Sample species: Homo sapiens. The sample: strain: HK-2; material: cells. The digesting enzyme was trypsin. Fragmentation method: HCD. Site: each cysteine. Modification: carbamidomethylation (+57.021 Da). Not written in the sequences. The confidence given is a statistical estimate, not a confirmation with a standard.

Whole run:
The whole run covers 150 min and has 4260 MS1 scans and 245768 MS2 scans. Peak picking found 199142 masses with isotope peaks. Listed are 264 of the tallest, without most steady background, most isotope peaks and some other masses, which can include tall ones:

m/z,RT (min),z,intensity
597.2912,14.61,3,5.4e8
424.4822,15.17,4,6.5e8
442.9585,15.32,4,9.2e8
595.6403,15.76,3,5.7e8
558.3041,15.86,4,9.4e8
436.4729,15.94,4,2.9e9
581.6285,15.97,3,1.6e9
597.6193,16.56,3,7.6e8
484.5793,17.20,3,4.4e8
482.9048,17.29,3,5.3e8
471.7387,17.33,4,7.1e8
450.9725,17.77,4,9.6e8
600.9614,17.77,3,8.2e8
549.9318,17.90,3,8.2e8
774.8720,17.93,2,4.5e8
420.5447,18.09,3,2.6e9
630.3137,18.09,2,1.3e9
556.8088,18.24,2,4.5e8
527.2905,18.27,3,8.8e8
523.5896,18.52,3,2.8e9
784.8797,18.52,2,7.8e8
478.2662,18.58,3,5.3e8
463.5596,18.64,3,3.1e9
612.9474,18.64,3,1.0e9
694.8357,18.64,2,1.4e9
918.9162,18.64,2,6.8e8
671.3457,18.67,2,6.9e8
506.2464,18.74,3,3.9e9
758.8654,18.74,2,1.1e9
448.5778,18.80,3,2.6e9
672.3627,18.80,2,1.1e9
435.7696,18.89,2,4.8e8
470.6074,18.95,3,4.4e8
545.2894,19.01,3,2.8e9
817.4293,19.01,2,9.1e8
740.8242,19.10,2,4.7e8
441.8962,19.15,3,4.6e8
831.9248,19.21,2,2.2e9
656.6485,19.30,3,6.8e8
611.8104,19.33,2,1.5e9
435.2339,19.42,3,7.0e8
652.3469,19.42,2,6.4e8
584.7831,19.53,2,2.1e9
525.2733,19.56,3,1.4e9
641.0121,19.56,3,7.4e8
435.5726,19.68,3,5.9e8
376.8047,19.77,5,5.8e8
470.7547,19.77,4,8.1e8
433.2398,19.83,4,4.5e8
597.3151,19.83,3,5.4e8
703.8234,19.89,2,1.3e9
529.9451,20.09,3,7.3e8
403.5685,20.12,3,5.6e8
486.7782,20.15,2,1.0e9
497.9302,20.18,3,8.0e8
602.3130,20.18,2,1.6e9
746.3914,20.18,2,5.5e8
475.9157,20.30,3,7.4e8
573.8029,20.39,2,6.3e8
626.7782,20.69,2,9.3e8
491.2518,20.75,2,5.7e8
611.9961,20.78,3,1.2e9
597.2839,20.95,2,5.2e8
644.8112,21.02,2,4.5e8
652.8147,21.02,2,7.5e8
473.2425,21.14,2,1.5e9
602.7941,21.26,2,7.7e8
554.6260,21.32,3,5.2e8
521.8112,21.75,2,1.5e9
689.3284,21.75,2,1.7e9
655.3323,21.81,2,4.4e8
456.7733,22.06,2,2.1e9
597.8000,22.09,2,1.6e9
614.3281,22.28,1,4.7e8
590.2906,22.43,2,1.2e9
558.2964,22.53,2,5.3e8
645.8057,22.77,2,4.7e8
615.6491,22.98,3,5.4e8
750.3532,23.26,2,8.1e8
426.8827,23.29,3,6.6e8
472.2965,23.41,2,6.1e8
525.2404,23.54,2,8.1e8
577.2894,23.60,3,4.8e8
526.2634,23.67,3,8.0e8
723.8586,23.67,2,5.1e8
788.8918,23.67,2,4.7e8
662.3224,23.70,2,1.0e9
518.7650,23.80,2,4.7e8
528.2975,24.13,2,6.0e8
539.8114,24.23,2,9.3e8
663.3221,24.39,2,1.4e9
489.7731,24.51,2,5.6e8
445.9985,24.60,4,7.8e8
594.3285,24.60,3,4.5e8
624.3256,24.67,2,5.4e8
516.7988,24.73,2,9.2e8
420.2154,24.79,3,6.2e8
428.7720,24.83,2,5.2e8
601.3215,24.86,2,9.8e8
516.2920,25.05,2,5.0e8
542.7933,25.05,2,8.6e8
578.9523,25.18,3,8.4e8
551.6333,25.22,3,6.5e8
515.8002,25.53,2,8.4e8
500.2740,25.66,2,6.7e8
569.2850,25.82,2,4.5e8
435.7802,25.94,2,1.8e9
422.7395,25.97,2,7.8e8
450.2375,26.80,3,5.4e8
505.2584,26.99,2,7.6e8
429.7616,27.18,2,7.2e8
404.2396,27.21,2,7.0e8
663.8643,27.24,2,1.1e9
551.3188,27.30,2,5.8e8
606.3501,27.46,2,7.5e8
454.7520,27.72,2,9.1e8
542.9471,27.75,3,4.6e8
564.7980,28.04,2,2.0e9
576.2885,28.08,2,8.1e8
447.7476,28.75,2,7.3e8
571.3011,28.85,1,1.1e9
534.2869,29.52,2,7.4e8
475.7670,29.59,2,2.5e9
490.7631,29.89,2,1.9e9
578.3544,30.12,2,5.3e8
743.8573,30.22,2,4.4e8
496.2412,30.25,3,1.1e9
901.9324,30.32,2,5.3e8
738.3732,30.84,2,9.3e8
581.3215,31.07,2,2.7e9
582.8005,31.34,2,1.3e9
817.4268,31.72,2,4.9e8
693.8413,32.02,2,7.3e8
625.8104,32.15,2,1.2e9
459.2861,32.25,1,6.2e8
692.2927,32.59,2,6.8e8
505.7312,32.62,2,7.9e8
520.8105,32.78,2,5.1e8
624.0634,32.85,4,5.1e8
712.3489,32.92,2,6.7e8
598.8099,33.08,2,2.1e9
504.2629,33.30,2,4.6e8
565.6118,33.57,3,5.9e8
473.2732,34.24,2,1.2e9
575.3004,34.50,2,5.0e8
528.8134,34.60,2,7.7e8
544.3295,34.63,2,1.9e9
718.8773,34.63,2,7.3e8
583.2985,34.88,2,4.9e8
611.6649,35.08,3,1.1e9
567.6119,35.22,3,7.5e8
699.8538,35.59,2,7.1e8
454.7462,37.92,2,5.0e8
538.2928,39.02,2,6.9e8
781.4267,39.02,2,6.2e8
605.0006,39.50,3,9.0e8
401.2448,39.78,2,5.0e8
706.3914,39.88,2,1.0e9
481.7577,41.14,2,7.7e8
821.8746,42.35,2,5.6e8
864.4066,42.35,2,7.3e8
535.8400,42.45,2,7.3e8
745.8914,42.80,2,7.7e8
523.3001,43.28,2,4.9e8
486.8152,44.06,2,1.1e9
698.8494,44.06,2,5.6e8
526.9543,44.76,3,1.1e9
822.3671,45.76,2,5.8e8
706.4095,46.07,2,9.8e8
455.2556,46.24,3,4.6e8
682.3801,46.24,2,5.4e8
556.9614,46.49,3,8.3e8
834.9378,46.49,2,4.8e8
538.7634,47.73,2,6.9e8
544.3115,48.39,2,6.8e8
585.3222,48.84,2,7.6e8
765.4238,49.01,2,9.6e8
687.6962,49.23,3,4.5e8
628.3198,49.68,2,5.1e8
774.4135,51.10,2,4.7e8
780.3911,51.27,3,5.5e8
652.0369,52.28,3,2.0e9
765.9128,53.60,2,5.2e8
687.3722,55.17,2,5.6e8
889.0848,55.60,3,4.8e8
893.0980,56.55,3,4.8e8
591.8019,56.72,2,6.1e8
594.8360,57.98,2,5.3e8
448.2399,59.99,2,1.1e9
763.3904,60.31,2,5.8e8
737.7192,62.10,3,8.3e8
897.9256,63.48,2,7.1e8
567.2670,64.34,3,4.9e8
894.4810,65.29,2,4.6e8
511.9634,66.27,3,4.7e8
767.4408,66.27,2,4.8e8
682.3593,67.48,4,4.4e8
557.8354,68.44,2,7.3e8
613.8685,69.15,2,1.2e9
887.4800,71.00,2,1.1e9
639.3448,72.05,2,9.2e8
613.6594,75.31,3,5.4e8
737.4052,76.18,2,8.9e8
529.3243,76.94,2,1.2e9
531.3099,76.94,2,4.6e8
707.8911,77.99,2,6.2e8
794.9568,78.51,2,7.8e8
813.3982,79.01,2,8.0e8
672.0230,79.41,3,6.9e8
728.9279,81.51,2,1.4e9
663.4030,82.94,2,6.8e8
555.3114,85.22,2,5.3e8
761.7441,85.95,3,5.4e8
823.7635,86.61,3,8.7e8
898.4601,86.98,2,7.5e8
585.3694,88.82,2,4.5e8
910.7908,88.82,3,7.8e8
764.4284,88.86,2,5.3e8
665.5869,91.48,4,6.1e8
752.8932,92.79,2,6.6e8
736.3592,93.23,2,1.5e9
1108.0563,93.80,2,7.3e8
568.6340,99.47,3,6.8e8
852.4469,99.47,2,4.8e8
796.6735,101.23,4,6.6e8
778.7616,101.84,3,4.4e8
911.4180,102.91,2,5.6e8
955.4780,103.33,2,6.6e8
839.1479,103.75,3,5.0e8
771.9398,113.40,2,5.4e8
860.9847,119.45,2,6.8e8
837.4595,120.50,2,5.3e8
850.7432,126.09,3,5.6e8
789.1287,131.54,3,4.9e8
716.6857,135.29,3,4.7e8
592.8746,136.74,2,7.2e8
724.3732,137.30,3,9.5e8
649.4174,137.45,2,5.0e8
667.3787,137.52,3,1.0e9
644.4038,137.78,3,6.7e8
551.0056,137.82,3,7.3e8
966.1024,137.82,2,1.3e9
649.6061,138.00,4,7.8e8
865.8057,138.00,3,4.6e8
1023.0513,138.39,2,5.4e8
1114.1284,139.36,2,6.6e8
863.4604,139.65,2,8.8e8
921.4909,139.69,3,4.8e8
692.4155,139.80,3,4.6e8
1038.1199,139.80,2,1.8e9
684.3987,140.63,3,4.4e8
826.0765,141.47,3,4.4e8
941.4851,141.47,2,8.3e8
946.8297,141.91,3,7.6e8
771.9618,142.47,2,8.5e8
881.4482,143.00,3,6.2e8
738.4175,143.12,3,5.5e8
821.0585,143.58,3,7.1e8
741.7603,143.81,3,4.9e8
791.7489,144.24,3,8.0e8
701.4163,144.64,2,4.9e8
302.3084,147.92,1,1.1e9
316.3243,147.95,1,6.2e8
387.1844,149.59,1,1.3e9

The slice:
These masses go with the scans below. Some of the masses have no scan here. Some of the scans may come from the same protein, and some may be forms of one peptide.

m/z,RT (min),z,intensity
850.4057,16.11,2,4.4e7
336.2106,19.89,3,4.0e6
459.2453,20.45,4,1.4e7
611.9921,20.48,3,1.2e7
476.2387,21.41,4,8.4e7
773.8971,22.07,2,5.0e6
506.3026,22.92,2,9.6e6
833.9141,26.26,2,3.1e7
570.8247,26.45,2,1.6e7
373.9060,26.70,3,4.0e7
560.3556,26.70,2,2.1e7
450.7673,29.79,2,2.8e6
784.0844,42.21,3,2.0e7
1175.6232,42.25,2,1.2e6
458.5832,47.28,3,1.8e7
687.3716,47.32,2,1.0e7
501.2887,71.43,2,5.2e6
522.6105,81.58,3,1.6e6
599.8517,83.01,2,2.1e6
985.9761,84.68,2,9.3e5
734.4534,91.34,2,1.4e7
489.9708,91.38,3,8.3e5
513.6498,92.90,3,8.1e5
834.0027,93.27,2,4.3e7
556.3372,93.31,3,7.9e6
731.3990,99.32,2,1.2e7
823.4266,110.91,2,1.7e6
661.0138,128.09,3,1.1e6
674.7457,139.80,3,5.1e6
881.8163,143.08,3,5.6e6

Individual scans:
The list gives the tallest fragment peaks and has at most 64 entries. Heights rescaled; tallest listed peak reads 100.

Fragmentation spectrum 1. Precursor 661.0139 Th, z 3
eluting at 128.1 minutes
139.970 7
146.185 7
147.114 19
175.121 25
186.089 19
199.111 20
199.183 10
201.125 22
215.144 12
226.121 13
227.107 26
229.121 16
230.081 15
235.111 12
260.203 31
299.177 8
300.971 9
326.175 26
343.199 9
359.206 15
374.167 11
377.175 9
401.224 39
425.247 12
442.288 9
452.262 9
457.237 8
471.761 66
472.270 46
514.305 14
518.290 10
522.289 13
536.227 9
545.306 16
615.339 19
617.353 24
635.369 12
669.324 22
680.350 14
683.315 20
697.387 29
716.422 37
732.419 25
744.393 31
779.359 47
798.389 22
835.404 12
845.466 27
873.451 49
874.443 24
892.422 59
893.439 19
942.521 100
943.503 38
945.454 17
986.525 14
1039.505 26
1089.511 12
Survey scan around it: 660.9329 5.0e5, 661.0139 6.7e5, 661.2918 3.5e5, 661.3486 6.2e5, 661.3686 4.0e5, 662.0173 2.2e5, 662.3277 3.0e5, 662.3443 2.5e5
What each peak is: y1 147.114, y4 518.290, y5 617.353, y6 716.422, y7 845.466, y8 942.521, y8(2+) 471.761, b3 343.199, b7 892.422, b8 1039.505, b2-H2O 226.121, b2-NH3 227.107, b3-NH3 326.175
Best hit: DKVFCELFPEVVEEIK (very strong, 99%)
Protein: Ubiquitin-conjugating enzyme E2 J2 (UBE2J2, Q8N2K1)

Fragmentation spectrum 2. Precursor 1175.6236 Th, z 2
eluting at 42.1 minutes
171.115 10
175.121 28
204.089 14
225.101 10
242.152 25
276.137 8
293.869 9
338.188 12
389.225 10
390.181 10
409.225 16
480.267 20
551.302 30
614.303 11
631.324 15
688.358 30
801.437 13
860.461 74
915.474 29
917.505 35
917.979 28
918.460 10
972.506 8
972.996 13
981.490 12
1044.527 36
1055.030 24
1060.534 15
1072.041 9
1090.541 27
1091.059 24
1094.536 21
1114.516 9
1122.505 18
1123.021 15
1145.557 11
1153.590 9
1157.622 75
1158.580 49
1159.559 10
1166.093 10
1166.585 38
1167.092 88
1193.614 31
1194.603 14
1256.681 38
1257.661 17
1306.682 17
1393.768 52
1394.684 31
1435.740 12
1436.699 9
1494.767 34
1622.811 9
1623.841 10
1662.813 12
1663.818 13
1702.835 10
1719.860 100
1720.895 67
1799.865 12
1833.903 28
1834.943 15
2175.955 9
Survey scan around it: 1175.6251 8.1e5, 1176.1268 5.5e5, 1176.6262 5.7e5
What each peak is: y1 175.121, y2 338.188, y3 409.225, y4 480.267, y5 551.302, y6 688.358, y7 801.437, y8 915.474, y9 1044.527, y10 1157.622, y11 1256.681, y12 1393.768, y13 1494.767, y14 1622.811, y15 1719.860, y15(2+) 860.461, y16 1833.903, y17(2+) 981.490, y18(2+) 1055.030, y19(2+) 1090.541, b2 171.115, b3 242.152, b4 389.225, b6 631.324, b10 1094.536, b11 1193.614, b12 1306.682, b13 1435.740, y15-NH3 1702.835, y17-H2O(2+) 972.506, y17-NH3(2+) 972.996, b6-NH3 614.303, precursor-H2O(2+) 1166.585, precursor-NH3(2+) 1167.092, int FQ 276.137, int FQN 390.181
Best hit: AVAFQNPQTHVIENLHAAAYR (very strong, 99%)
Protein: Cytochrome b-c1 complex subunit 2, mitochondrial (UQCRC2, P22695)

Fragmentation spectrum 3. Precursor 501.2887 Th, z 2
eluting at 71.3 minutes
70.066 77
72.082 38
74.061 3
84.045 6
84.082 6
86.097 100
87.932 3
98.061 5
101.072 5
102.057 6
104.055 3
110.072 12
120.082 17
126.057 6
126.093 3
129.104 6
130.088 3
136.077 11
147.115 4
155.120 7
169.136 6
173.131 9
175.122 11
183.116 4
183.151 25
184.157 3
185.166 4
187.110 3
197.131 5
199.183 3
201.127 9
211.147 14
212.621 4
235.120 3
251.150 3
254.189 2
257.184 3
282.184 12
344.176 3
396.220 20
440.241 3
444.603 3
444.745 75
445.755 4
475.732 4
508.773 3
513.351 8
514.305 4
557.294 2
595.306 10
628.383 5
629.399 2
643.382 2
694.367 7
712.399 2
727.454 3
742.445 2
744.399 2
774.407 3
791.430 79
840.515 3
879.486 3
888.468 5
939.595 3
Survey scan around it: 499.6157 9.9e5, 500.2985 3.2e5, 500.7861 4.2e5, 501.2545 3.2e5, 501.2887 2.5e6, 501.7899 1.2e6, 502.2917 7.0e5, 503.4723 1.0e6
What each peak is: y1 175.122, y4 595.306, y6 791.430, y6(2+) 396.220, y7(2+) 444.745, b2 211.147, y2-NH3 344.176, y6-NH3 774.407, a2 183.151, int PV-CO 169.136, int VS 187.110, int PV 197.131, immonium P 70.066, immonium V 72.082, immonium L/I 86.097, immonium F 120.082
Best hit: IPPVSFWR (very strong, 98%)
Protein: ATP-dependent translocase ABCB1 (ABCB1, P08183)

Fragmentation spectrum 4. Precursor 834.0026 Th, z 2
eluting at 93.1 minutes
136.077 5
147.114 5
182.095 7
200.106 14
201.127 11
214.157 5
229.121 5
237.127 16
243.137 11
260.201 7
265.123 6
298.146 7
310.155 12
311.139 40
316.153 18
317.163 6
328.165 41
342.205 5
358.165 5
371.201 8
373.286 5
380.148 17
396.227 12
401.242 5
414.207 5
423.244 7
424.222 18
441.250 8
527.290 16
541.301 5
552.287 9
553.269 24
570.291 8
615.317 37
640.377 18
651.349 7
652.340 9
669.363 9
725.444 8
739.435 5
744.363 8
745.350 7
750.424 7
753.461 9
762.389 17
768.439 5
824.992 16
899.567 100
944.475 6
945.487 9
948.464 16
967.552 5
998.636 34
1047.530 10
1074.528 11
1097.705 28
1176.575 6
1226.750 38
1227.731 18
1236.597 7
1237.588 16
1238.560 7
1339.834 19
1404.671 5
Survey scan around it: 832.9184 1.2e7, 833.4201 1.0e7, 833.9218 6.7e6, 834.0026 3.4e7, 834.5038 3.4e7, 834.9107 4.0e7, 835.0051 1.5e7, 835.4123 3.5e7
What each peak is: y1 147.114, y2 260.201, y3 373.286, y9 899.567, y10 998.636, y11 1097.705, y12 1226.750, y13 1339.834, b2 200.106, b3 328.165, b4 441.250, b5 570.291, b6 669.363, b7 768.439, y14-H2O(2+) 725.444, b2-H2O 182.095, b3-H2O 310.155, b3-NH3 311.139, b4-H2O 423.244, b4-NH3 424.222, b5-H2O 552.287, b5-NH3 553.269, b6-H2O 651.349, b6-NH3 652.340, b7-H2O 750.424, precursor-H2O(2+) 824.992, int EV-CO 201.127, int EV 229.121, int IE 243.137, int IEV 342.205, int PSASAL 527.290
Best hit: QAQIEVVPSASALIIK (very strong, 99%)
Protein: Large ribosomal subunit protein uL11 (RPL12, P30050)

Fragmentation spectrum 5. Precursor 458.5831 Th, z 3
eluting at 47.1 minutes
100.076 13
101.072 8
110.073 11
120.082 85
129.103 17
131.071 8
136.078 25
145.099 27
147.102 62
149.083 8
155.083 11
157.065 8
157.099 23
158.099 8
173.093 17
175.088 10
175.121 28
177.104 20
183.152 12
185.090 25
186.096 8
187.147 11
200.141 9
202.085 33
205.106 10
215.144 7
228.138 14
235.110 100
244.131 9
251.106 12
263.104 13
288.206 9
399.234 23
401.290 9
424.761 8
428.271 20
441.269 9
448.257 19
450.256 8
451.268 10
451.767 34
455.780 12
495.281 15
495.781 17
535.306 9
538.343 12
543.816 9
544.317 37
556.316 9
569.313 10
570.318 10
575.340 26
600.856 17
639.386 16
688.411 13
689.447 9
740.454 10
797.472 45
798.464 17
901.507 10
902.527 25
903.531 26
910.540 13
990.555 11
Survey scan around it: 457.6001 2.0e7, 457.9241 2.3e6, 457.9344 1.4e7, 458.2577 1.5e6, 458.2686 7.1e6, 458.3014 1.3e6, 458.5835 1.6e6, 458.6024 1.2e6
What each peak is: y1 175.121, y2 288.206, y3 401.290, y4 538.343, y5 639.386, y6 740.454, y7 797.472, y7(2+) 399.234, y8 910.540, y8(2+) 455.780, y10(2+) 556.316, b2 263.104, a2 235.110, immonium H 110.073, immonium F 120.082
Best hit: DFSNLGTTHLLR (very strong, 99%)
Protein: Cytochrome b-c1 complex subunit 2, mitochondrial (UQCRC2, P22695)

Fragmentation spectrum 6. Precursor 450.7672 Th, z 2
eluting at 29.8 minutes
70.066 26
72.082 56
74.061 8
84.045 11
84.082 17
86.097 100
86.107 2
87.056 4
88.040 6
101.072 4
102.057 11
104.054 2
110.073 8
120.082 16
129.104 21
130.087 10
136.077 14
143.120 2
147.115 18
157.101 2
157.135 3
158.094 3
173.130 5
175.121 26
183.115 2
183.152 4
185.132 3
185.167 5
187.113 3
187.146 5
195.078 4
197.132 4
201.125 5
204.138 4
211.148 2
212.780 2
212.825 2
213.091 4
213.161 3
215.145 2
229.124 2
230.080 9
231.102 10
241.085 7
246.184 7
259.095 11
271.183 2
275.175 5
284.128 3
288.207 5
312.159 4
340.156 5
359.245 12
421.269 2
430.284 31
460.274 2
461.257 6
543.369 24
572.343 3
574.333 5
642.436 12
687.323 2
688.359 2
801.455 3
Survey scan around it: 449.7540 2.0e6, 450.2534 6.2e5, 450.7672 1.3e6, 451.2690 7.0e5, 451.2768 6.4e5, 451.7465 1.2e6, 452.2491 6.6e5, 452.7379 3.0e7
What each peak is: y1 175.121, y2 288.207, y3 359.245, y4 430.284, y5 543.369, y6 642.436, b2 259.095, y1-NH3 158.094, y2-NH3 271.183, b2-H2O 241.085, b3-H2O 340.156, a1 102.057, a2 231.102, int LA-CO 157.135, int LA 185.132, int VL-CO 185.167, int VL 213.161, immonium V 72.082, immonium E-H2O 84.045, immonium L/I 86.097
Best hit: EEVLAAIR (very strong, 99%)
Protein: ATP-dependent translocase ABCB1 (ABCB1, P08183)

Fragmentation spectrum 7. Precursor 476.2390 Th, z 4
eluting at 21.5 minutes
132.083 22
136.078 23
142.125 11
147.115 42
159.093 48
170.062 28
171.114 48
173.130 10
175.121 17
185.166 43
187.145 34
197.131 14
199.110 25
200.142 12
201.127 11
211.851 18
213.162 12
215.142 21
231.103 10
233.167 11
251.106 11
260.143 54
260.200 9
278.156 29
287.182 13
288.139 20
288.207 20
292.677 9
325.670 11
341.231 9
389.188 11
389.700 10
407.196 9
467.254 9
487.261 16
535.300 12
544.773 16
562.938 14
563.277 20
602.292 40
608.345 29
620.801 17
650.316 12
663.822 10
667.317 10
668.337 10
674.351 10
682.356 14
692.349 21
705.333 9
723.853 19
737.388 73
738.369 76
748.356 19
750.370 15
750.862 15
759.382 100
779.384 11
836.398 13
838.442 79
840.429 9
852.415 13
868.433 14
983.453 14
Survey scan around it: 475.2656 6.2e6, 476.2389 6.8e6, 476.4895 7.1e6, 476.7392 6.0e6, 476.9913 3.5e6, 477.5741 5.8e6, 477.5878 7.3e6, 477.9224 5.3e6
What each peak is: y1 147.115, y2 278.156, y3 407.196, y4 535.300, y5 650.316, y5(2+) 325.670, y7 836.398, y11(2+) 667.317, y12(2+) 723.853, y13(2+) 759.382, y14(2+) 852.415, y15(3+) 602.292, b2 199.110, b13(2+) 748.356, y2-H2O 260.143, y3-H2O 389.188, y13-H2O(2+) 750.370, y13-NH3(2+) 750.862, b8-H2O(2+) 467.254, a2 171.114, int ALR 341.231, immonium W 159.093
Best hit: PTWALRPEDGEDKEMK (very strong, 99%)
Protein: Mitotic interactor and substrate of PLK1 (MISP, Q8IVT2)

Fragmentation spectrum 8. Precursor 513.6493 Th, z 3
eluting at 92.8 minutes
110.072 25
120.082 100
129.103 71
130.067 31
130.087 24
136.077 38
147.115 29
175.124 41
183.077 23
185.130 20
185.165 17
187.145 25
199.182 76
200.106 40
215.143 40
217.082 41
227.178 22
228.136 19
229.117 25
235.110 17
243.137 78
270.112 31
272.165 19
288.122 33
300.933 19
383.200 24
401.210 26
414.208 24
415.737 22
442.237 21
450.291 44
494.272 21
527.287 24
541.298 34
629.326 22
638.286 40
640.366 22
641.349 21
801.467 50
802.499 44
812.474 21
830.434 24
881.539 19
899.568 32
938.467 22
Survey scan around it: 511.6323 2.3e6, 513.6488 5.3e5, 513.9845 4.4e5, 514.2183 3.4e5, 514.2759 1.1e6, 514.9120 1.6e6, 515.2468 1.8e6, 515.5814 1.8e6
Relative to scan 4, the neutral mass is about 128.06 Da lighter. Shared peaks include scan 4's y1 and y9. Moved by the same mass: scan 4's b3 to 200.106 (b2 here), b5 to 442.237 (b4 here), b6 to 541.298 (b5 here), b7 to 640.366 (b6 here).
What each peak is: y1 147.115, y3(2+) 187.145, y8 802.499, y9 899.568, y9(2+) 450.291, b2 200.106, b4 442.237, b5 541.298, b6 640.366, y1-H2O 129.103, y1-NH3 130.087, y9-H2O 881.539, b2-NH3 183.077, int SAL 272.165, int PSASAL 527.287
Best hit: AQIEVVPSASALIIK (very strong, 99%)
Protein: Large ribosomal subunit protein uL11 (RPL12, P30050)

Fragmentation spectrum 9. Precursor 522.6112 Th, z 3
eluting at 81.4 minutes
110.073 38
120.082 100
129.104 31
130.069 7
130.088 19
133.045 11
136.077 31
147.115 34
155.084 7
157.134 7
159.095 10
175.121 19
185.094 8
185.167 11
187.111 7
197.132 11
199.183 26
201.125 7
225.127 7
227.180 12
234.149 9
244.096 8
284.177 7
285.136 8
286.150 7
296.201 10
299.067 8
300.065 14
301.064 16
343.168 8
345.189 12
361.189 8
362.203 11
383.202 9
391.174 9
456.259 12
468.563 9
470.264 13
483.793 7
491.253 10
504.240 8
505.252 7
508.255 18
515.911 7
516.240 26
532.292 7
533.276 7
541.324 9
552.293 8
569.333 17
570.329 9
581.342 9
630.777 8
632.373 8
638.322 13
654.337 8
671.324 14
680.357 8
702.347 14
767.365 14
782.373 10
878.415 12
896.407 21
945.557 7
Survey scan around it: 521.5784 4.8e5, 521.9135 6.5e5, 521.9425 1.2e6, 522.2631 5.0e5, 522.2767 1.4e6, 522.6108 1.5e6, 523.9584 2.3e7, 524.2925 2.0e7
What each peak is: no ion series assigned
Best hit: no peptide assigned

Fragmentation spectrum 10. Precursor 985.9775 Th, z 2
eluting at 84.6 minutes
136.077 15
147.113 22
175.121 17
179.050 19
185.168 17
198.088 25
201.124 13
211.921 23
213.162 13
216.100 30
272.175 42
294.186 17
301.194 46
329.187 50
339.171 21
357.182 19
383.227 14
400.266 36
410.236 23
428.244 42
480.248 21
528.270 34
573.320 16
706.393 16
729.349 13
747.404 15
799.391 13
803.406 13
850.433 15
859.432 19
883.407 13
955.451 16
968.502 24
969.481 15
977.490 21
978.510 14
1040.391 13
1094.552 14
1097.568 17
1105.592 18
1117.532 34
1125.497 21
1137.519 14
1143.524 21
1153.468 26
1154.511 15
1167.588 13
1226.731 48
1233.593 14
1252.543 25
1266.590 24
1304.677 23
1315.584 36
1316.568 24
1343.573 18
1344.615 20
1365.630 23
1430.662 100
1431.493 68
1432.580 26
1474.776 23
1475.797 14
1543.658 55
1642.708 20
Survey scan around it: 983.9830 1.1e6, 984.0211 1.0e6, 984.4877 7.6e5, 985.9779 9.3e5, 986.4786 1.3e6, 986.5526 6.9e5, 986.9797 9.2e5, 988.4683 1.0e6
What each peak is: y1 179.050, y4 528.270, y7 955.451, y9 1143.524, y11 1315.584, y13 1543.658, b3 216.100, b4 329.187, b5 428.244, y9-H2O 1125.497, b3-H2O 198.088, b5-H2O 410.236, immonium Y 136.077
Best hit: GTGLVLDGDTSYTYHLVC (moderate, 70%); something else (very weak, 30%)
Protein: Mitotic interactor and substrate of PLK1 (MISP, Q8IVT2), if the peptide is right

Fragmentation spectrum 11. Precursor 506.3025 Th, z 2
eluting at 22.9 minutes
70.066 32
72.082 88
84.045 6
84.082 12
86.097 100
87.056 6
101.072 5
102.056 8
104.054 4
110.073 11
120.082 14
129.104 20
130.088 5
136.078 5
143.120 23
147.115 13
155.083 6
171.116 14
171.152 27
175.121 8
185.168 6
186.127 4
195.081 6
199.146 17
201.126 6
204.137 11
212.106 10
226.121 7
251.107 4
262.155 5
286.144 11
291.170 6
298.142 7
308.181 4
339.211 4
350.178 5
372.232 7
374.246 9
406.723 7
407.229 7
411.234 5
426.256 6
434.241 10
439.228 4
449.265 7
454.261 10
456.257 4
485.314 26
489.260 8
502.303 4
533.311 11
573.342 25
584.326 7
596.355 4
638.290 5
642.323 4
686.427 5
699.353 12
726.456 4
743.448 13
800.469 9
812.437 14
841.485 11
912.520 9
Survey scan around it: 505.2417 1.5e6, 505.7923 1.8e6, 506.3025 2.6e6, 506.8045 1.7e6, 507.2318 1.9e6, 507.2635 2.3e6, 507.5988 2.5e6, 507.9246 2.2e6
What each peak is: y1 147.115, y4 485.314, y6 726.456, y7 841.485, y8 912.520, b2 171.116, b3 286.144, y1-H2O 129.104, y1-NH3 130.088, y5-NH3 596.355, a2 143.120, int QP 226.121, immonium P 70.066, immonium V 72.082, immonium Q-NH3 84.045, immonium K-NH3 84.082, immonium L/I 86.097, immonium Q 101.072
Best hit: VADLQPQLK (very strong, 98%)
Protein: Cytochrome b-c1 complex subunit 2, mitochondrial (UQCRC2, P22695)

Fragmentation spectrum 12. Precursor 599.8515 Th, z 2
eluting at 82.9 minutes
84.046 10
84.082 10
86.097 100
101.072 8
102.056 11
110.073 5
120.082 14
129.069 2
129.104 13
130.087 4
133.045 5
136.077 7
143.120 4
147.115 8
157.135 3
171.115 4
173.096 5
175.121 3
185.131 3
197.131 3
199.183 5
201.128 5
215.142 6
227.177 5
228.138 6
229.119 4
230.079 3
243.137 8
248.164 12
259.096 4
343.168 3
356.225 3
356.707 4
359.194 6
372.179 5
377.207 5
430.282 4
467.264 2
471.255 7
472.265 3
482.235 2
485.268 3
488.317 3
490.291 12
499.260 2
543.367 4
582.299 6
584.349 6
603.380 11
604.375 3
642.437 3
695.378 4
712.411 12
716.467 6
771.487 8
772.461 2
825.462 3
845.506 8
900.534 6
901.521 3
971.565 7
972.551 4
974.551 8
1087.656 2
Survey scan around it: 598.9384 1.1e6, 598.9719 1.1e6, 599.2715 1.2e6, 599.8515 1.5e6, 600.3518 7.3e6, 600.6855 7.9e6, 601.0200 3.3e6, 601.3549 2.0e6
Against scan 6, this peptide measures about 298.17 Da heavier. Recurring here: that scan's y1, y4, y5 and y6.
What each peak is: y1 175.121, y4 430.282, y5 543.367, y6 642.437, y7 771.487, y9 971.565, b2 129.069, b3 228.138, a2 101.072, immonium E-H2O 84.046, immonium L/I 86.097, immonium E 102.056
Best hit: GAVAEEVLAAIR (strong, 85%); something else (very weak, 15%)
Protein: ATP-dependent translocase ABCB1 (ABCB1, P08183)

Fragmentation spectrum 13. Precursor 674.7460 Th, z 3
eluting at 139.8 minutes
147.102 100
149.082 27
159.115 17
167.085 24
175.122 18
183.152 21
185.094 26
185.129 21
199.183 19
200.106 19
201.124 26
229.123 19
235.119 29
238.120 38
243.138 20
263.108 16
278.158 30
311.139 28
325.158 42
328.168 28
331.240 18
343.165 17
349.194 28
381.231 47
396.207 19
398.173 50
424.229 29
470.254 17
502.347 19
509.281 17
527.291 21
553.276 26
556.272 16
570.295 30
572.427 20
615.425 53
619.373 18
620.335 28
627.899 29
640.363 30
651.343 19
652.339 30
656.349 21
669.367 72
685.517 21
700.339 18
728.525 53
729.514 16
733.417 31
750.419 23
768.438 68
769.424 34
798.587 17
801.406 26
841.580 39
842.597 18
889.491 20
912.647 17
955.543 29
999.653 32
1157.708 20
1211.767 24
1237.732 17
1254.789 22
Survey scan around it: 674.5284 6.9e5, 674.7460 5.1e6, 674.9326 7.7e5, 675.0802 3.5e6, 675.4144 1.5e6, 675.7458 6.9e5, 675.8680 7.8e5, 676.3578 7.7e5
Compared with scan 4, this peptide measures about 355.23 Da heavier. Recurring here: that scan's b2, b3, b5, b6 and b7. Shifted by that mass: that scan's y1 to 502.347 (y4 here), y2 to 615.425 (y5 here), y3 to 728.525 (y6 here), y9 to 1254.789 (y12 here).
What each peak is: y3 331.240, y4 502.347, y5 615.425, y6 728.525, y7 841.580, y8 912.647, y9 999.653, y11 1157.708, y12 1254.789, y12(2+) 627.899, b2 200.106, b3 328.168, b5 570.295, b6 669.367, b7 768.438, y12-NH3 1237.732, y12-NH3(2+) 619.373, b3-NH3 311.139, b4-NH3 424.229, b5-NH3 553.276, b6-H2O 651.343, b6-NH3 652.339, b7-H2O 750.419, int PSAS 343.165, int PSASAL 527.291
Best hit: QAQIEVVPSASALIIK[Carbamyl]ALK (moderate, 70%); QAQIEVVPSASALIIKALK[Carbamyl] (very weak, 20%)
The site of the modification is ambiguous.
Protein: Large ribosomal subunit protein uL11 (RPL12, P30050)

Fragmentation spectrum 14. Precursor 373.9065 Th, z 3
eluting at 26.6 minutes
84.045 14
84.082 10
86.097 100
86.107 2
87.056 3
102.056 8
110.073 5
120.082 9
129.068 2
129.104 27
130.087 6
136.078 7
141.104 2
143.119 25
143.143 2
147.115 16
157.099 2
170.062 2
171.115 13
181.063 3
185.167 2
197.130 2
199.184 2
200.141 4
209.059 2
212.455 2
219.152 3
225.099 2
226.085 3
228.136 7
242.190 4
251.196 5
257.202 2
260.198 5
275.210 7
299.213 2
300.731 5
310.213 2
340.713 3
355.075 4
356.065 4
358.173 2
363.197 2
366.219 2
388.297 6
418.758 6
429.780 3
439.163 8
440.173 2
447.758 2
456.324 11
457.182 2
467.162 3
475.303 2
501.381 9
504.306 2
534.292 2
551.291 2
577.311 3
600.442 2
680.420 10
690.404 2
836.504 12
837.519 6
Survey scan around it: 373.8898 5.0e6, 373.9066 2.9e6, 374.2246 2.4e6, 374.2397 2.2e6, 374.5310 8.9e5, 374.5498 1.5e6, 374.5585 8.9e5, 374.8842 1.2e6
What each peak is: y1 147.115, y2 260.198, y4 456.324, y6 680.420, y6(2+) 340.713, y8 836.504, y8(2+) 418.758, y9(2+) 475.303, b2 171.115, y1-H2O 129.104, y1-NH3 130.087, y2-H2O 242.190, a2 143.119, int GV 157.099, int PV 197.130, int SH 225.099, int GLG 228.136, immonium K-NH3 84.082, immonium L/I 86.097, immonium H 110.073
Best hit: IGLGVSHPVLK (very strong, 99%)
Protein: Cytochrome b-c1 complex subunit 2, mitochondrial (UQCRC2, P22695)

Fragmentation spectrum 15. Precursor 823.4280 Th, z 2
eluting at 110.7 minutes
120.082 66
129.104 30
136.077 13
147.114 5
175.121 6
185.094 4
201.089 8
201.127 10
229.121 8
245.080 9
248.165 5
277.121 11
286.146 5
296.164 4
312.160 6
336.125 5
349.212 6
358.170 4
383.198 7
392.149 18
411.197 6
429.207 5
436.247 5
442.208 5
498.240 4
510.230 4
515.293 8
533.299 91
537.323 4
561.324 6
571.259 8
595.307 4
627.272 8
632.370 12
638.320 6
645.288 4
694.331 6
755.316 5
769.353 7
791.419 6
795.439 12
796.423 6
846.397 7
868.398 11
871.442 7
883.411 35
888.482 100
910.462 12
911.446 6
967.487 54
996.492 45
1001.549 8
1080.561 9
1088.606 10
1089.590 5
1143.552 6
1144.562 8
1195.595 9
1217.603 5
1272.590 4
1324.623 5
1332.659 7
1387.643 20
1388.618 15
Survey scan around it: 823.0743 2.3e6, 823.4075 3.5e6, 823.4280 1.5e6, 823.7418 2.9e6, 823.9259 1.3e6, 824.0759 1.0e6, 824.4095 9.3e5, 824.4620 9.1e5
Compared with scan 3, the neutral mass is about 644.28 Da heavier. The peaks in common include that scan's y1, y4 and y6.
What each peak is: y1 175.121, y4 595.307, y6 791.419, y7 888.482, y8 1001.549, y9 1088.606, y11 1332.659, b2 201.089, b4 429.207, b6 645.288, y7-NH3 871.442, b3-H2O 296.164, b4-H2O 411.197, b6-H2O 627.272, immonium F 120.082
Best hit: EALDESIPPVSFWR (very strong, 99%)
Protein: ATP-dependent translocase ABCB1 (ABCB1, P08183)

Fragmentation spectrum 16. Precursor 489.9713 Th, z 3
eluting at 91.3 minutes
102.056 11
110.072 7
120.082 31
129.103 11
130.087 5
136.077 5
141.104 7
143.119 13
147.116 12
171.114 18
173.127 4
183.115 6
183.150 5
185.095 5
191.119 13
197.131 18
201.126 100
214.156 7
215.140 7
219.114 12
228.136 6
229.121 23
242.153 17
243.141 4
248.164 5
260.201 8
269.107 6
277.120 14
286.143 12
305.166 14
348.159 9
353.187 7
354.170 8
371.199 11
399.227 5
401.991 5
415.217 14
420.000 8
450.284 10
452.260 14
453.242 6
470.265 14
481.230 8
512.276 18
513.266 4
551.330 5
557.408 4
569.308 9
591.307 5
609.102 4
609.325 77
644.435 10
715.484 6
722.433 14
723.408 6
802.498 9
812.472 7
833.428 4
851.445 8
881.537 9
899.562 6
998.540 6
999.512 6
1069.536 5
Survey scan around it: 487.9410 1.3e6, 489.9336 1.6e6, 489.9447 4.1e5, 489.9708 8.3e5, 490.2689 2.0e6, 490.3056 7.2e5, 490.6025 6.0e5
Against scan 8, the neutral mass is about 71.03 Da lighter. Recurring here: scan 8's y1, y8, y9 and y9(2+). Shifted by that mass: that scan's b4 to 371.199 (b3 here), b5 to 470.265 (b4 here).
What each peak is: y1 147.116, y2 260.201, y5 557.408, y6 644.435, y7 715.484, y8 802.498, y9 899.562, y9(2+) 450.284, b2 242.153, b3 371.199, b4 470.265, y1-H2O 129.103, y1-NH3 130.087, y9-H2O 881.537, b3-H2O 353.187, b3-NH3 354.170, b4-H2O 452.260, b4-NH3 453.242, b5-H2O 551.330, a2 214.156, immonium E 102.056
Best hit: QIEVVPSASALIIK (very strong, 99%)
Protein: Large ribosomal subunit protein uL11 (RPL12, P30050)

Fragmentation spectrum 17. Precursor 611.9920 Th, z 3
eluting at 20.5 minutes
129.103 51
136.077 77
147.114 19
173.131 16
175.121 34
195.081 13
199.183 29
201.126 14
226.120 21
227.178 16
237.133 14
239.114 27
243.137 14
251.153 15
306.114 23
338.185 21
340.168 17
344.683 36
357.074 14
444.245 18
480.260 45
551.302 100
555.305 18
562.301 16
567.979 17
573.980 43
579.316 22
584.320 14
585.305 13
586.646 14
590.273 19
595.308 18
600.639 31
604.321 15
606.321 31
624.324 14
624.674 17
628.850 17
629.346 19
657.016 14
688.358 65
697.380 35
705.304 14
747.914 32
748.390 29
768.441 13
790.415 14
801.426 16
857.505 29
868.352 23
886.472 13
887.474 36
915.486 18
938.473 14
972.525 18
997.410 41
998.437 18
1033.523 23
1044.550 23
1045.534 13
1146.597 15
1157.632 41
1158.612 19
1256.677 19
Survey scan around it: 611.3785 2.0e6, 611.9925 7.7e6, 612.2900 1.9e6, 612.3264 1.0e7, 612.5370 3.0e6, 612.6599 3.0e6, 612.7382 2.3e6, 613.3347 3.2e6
Compared with scan 2, this peptide measures about 516.28 Da lighter. The peaks in common include that scan's y4, y5, y6, y7, y8, y9, y10 and y11. Shifted by that mass: that scan's b12 to 790.415 (b7 here).
What each peak is: y1 175.121, y2 338.185, y4 480.260, y5 551.302, y6 688.358, y6(2+) 344.683, y7 801.426, y8 915.486, y9 1044.550, y10 1157.632, y10(2+) 579.316, y11 1256.677, y11(2+) 628.850, y12(2+) 697.380, y13(2+) 747.914, b3 340.168, b7 790.415, b9 1033.523, b10 1146.597, b2-NH3 195.081, precursor-NH3(3+) 606.321, immonium Y 136.077, y11(2+) 13C 629.346
Best hit: NPQTHVIENLHAAAYR (very strong, 99%)
Protein: Cytochrome b-c1 complex subunit 2, mitochondrial (UQCRC2, P22695)

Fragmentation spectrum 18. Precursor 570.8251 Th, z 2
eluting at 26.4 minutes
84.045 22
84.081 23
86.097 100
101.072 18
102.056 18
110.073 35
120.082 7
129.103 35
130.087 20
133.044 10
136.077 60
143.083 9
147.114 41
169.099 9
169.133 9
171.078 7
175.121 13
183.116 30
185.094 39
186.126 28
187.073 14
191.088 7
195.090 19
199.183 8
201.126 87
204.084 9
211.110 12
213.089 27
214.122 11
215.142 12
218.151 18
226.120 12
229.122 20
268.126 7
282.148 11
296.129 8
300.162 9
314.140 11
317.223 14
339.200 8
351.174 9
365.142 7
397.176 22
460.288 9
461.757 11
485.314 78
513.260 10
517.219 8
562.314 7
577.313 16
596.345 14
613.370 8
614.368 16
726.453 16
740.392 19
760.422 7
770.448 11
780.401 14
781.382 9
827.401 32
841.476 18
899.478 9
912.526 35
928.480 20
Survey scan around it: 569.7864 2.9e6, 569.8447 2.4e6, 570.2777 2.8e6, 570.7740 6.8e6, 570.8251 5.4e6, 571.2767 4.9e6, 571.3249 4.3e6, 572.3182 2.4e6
Compared with scan 11, this peptide measures about 129.05 Da heavier. Recurring here: that scan's y1, y4, y6, y7 and y8. Moved by the same mass: that scan's b2 to 300.162 (b3 here).
What each peak is: y1 147.114, y4 485.314, y5 613.370, y6 726.453, y7 841.476, y8 912.526, b2 229.122, b3 300.162, y1-H2O 129.103, y1-NH3 130.087, y5-NH3 596.345, b2-H2O 211.110, b3-H2O 282.148, b4-H2O 397.176, a1 102.056, a2 201.126, precursor-NH3(2+) 562.314, int AD 187.073, int QP 226.120, immonium E-H2O 84.045, immonium K-NH3 84.081, immonium L/I 86.097, immonium Q 101.072
Best hit: EVADLQPQLK (very strong, 99%)
Protein: Cytochrome b-c1 complex subunit 2, mitochondrial (UQCRC2, P22695)

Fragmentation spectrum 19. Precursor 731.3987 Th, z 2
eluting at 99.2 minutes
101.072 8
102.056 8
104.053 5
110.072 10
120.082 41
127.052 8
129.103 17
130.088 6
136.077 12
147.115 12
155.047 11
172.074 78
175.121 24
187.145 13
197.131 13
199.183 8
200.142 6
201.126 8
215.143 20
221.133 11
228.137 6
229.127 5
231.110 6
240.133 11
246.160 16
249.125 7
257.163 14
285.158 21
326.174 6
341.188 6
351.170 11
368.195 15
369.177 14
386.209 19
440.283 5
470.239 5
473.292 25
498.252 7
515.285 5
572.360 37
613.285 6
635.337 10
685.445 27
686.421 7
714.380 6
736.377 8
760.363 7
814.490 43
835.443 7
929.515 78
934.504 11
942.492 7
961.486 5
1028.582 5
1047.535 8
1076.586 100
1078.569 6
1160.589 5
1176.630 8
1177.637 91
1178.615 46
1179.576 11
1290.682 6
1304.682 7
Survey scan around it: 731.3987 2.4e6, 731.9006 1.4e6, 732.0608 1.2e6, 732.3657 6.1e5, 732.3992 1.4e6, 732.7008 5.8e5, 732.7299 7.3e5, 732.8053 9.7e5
What each peak is: y1 175.121, y2 246.160, y4 473.292, y5 572.360, y6 685.445, y7 814.490, y8 929.515, y9 1076.586, y10 1177.637, b2 172.074, b3 285.158, b4 386.209, b2-NH3 155.047, b4-H2O 368.195, b4-NH3 369.177, a3 257.163, int IT-CO 187.145, int IT-H2O 197.131, int NI-CO 200.142, int IT 215.143, int TF-CO 221.133, int NI 228.137, int TF 249.125, immonium E 102.056, immonium F 120.082
Best hit: GNITFDEIVNIAR (very strong, 99%)
Protein: Large ribosomal subunit protein uL11 (RPL12, P30050)

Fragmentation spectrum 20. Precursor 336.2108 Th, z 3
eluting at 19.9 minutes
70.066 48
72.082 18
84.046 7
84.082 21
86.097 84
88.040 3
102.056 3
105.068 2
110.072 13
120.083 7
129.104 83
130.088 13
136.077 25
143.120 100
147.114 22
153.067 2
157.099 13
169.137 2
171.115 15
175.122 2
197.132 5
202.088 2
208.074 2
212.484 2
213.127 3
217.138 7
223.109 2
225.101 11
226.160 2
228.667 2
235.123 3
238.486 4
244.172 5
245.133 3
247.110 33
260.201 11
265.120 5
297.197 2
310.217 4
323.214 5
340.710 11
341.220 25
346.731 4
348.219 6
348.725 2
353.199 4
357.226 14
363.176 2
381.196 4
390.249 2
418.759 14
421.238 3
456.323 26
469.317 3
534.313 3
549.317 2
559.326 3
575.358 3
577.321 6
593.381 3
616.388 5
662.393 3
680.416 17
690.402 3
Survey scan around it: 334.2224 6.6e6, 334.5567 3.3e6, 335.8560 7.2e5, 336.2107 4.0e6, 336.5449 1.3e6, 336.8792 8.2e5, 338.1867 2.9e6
Relative to scan 14, the neutral mass is about 113.09 Da lighter. Recurring here: that scan's y1, y2, y4, y6, y6(2+) and y8(2+).
What each peak is: y1 147.114, y2 260.201, y4 456.323, y4(2+) 228.667, y5 593.381, y5(2+) 297.197, y6 680.416, y6(2+) 340.710, y7(2+) 390.249, y8(2+) 418.759, b2 171.115, y1-H2O 129.104, y1-NH3 130.088, y6-H2O 662.393, a2 143.120, int GV 157.099, int PV-CO 169.137, int PV 197.132, int SH 225.101, int HP 235.123, int PVL 310.217, immonium P 70.066, immonium V 72.082, immonium K-NH3 84.082, immonium L/I 86.097, immonium H 110.072
Best hit: GLGVSHPVLK (very strong, 99%)
Protein: Cytochrome b-c1 complex subunit 2, mitochondrial (UQCRC2, P22695)

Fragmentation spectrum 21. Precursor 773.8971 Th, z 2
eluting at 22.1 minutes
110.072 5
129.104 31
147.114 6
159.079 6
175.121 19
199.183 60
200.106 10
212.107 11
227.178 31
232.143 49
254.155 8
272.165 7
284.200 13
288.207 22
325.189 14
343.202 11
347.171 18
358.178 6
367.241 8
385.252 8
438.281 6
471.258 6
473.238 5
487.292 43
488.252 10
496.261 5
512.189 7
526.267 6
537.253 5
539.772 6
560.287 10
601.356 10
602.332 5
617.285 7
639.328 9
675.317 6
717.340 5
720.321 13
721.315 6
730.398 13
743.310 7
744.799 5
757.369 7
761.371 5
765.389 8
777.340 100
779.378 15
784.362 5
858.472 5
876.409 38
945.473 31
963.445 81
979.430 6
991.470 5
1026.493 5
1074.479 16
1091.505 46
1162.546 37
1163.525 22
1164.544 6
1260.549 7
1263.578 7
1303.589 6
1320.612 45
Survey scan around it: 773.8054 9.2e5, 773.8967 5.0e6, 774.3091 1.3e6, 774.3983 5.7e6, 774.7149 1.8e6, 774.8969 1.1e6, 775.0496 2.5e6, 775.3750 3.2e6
What each peak is: y1 175.121, y2 232.143, y3 347.171, y5 560.287, y6 720.321, y7 777.340, y8 876.409, y9 963.445, y10 1091.505, y11 1162.546, y12 1263.578, y13 1320.612, b2 227.178, b3 284.200, b4 385.252, y10-NH3 1074.479, y10-H2O(2+) 537.253, y13-NH3 1303.589, b4-H2O 367.241, b5-H2O 438.281, a2 199.183, precursor-NH3(2+) 765.389, int GT 159.079, int AQ 200.106, int LGT-H2O 254.155, int LGT 272.165, int LGTA 343.202, int GTAQ 358.178
Best hit: ILGTAQSVGCNVDGR (very strong, 99%)
Protein: Large ribosomal subunit protein uL11 (RPL12, P30050)

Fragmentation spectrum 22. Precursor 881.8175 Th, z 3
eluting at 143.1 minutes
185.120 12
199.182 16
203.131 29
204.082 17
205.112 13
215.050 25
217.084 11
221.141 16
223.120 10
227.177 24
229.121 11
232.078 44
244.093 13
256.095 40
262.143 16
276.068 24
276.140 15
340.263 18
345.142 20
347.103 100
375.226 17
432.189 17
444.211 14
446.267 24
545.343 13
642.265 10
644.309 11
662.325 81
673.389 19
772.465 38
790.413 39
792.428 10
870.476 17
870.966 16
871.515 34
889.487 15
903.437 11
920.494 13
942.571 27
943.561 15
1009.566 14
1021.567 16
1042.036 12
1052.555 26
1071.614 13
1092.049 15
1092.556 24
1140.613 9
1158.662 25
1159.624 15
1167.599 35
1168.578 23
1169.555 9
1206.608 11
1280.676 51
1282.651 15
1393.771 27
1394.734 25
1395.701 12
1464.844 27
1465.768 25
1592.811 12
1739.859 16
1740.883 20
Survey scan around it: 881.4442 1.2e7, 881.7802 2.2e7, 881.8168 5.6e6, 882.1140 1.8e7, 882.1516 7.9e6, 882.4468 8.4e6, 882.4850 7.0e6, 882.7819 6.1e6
What each peak is: y2 262.143, y3 375.226, y4 446.267, y6 673.389, y7 772.465, y9 942.571, y10 1071.614, b2 227.177, b3 340.263, b10-H2O 1009.566, a2 199.182
Best hit: ILLLDEATSALDTESEAVVQVALDK (strong, 90%)
Protein: ATP-dependent translocase ABCB1 (ABCB1, P08183)

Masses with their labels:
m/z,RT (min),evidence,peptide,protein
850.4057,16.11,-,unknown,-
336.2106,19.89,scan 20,GLGVSHPVLK,UQCRC2
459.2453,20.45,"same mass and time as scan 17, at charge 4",NPQTHVIENLHAAAYR,UQCRC2
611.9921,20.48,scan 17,NPQTHVIENLHAAAYR,UQCRC2
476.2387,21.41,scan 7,PTWALRPEDGEDKEMK,MISP
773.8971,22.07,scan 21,ILGTAQSVGCNVDGR,RPL12
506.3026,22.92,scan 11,VADLQPQLK,UQCRC2
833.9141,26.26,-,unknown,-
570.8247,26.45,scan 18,EVADLQPQLK,UQCRC2
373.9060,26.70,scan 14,IGLGVSHPVLK,UQCRC2
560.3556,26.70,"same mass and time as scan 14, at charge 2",IGLGVSHPVLK,UQCRC2
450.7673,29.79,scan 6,EEVLAAIR,ABCB1
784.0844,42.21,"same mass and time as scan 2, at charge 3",AVAFQNPQTHVIENLHAAAYR,UQCRC2
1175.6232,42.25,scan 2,AVAFQNPQTHVIENLHAAAYR,UQCRC2
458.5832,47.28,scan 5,DFSNLGTTHLLR,UQCRC2
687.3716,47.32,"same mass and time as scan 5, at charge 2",DFSNLGTTHLLR,UQCRC2
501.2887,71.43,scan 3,IPPVSFWR,ABCB1
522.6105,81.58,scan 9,unknown,-
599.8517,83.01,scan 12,GAVAEEVLAAIR,ABCB1
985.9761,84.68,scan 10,GTGLVLDGDTSYTYHLVC (uncertain),"MISP, if the peptide is right"
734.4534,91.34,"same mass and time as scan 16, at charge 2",QIEVVPSASALIIK,RPL12
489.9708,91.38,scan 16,QIEVVPSASALIIK,RPL12
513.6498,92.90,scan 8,AQIEVVPSASALIIK,RPL12
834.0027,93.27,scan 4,QAQIEVVPSASALIIK,RPL12
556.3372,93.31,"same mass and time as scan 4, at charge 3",QAQIEVVPSASALIIK,RPL12
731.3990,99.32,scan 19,GNITFDEIVNIAR,RPL12
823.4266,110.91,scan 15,EALDESIPPVSFWR,ABCB1
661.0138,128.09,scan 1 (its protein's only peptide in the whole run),DKVFCELFPEVVEEIK,UBE2J2 (rests on one peptide)
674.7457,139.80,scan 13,QAQIEVVPSASALIIK[Carbamyl]ALK (site uncertain),RPL12
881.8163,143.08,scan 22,ILLLDEATSALDTESEAVVQVALDK,ABCB1

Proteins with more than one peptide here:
- Scans 2, 5, 11, 14, 17, 18 and 20: 7 peptides of Cytochrome b-c1 complex subunit 2, mitochondrial (UQCRC2, P22695). These scans cover residues 73-84, 150-159, 163-183 and 221-231 of its 453 residues.
- Scans 3, 6, 12, 15 and 22: 5 peptides of ATP-dependent translocase ABCB1 (ABCB1, P08183). These scans cover residues 251-262, 551-575 and 686-699 of its 1280 residues.
- Scans 4, 8, 13, 16, 19 and 21: 6 peptides of Large ribosomal subunit protein uL11 (RPL12, P30050). These scans cover residues 68-86, 102-114 and 132-146 of its 165 residues.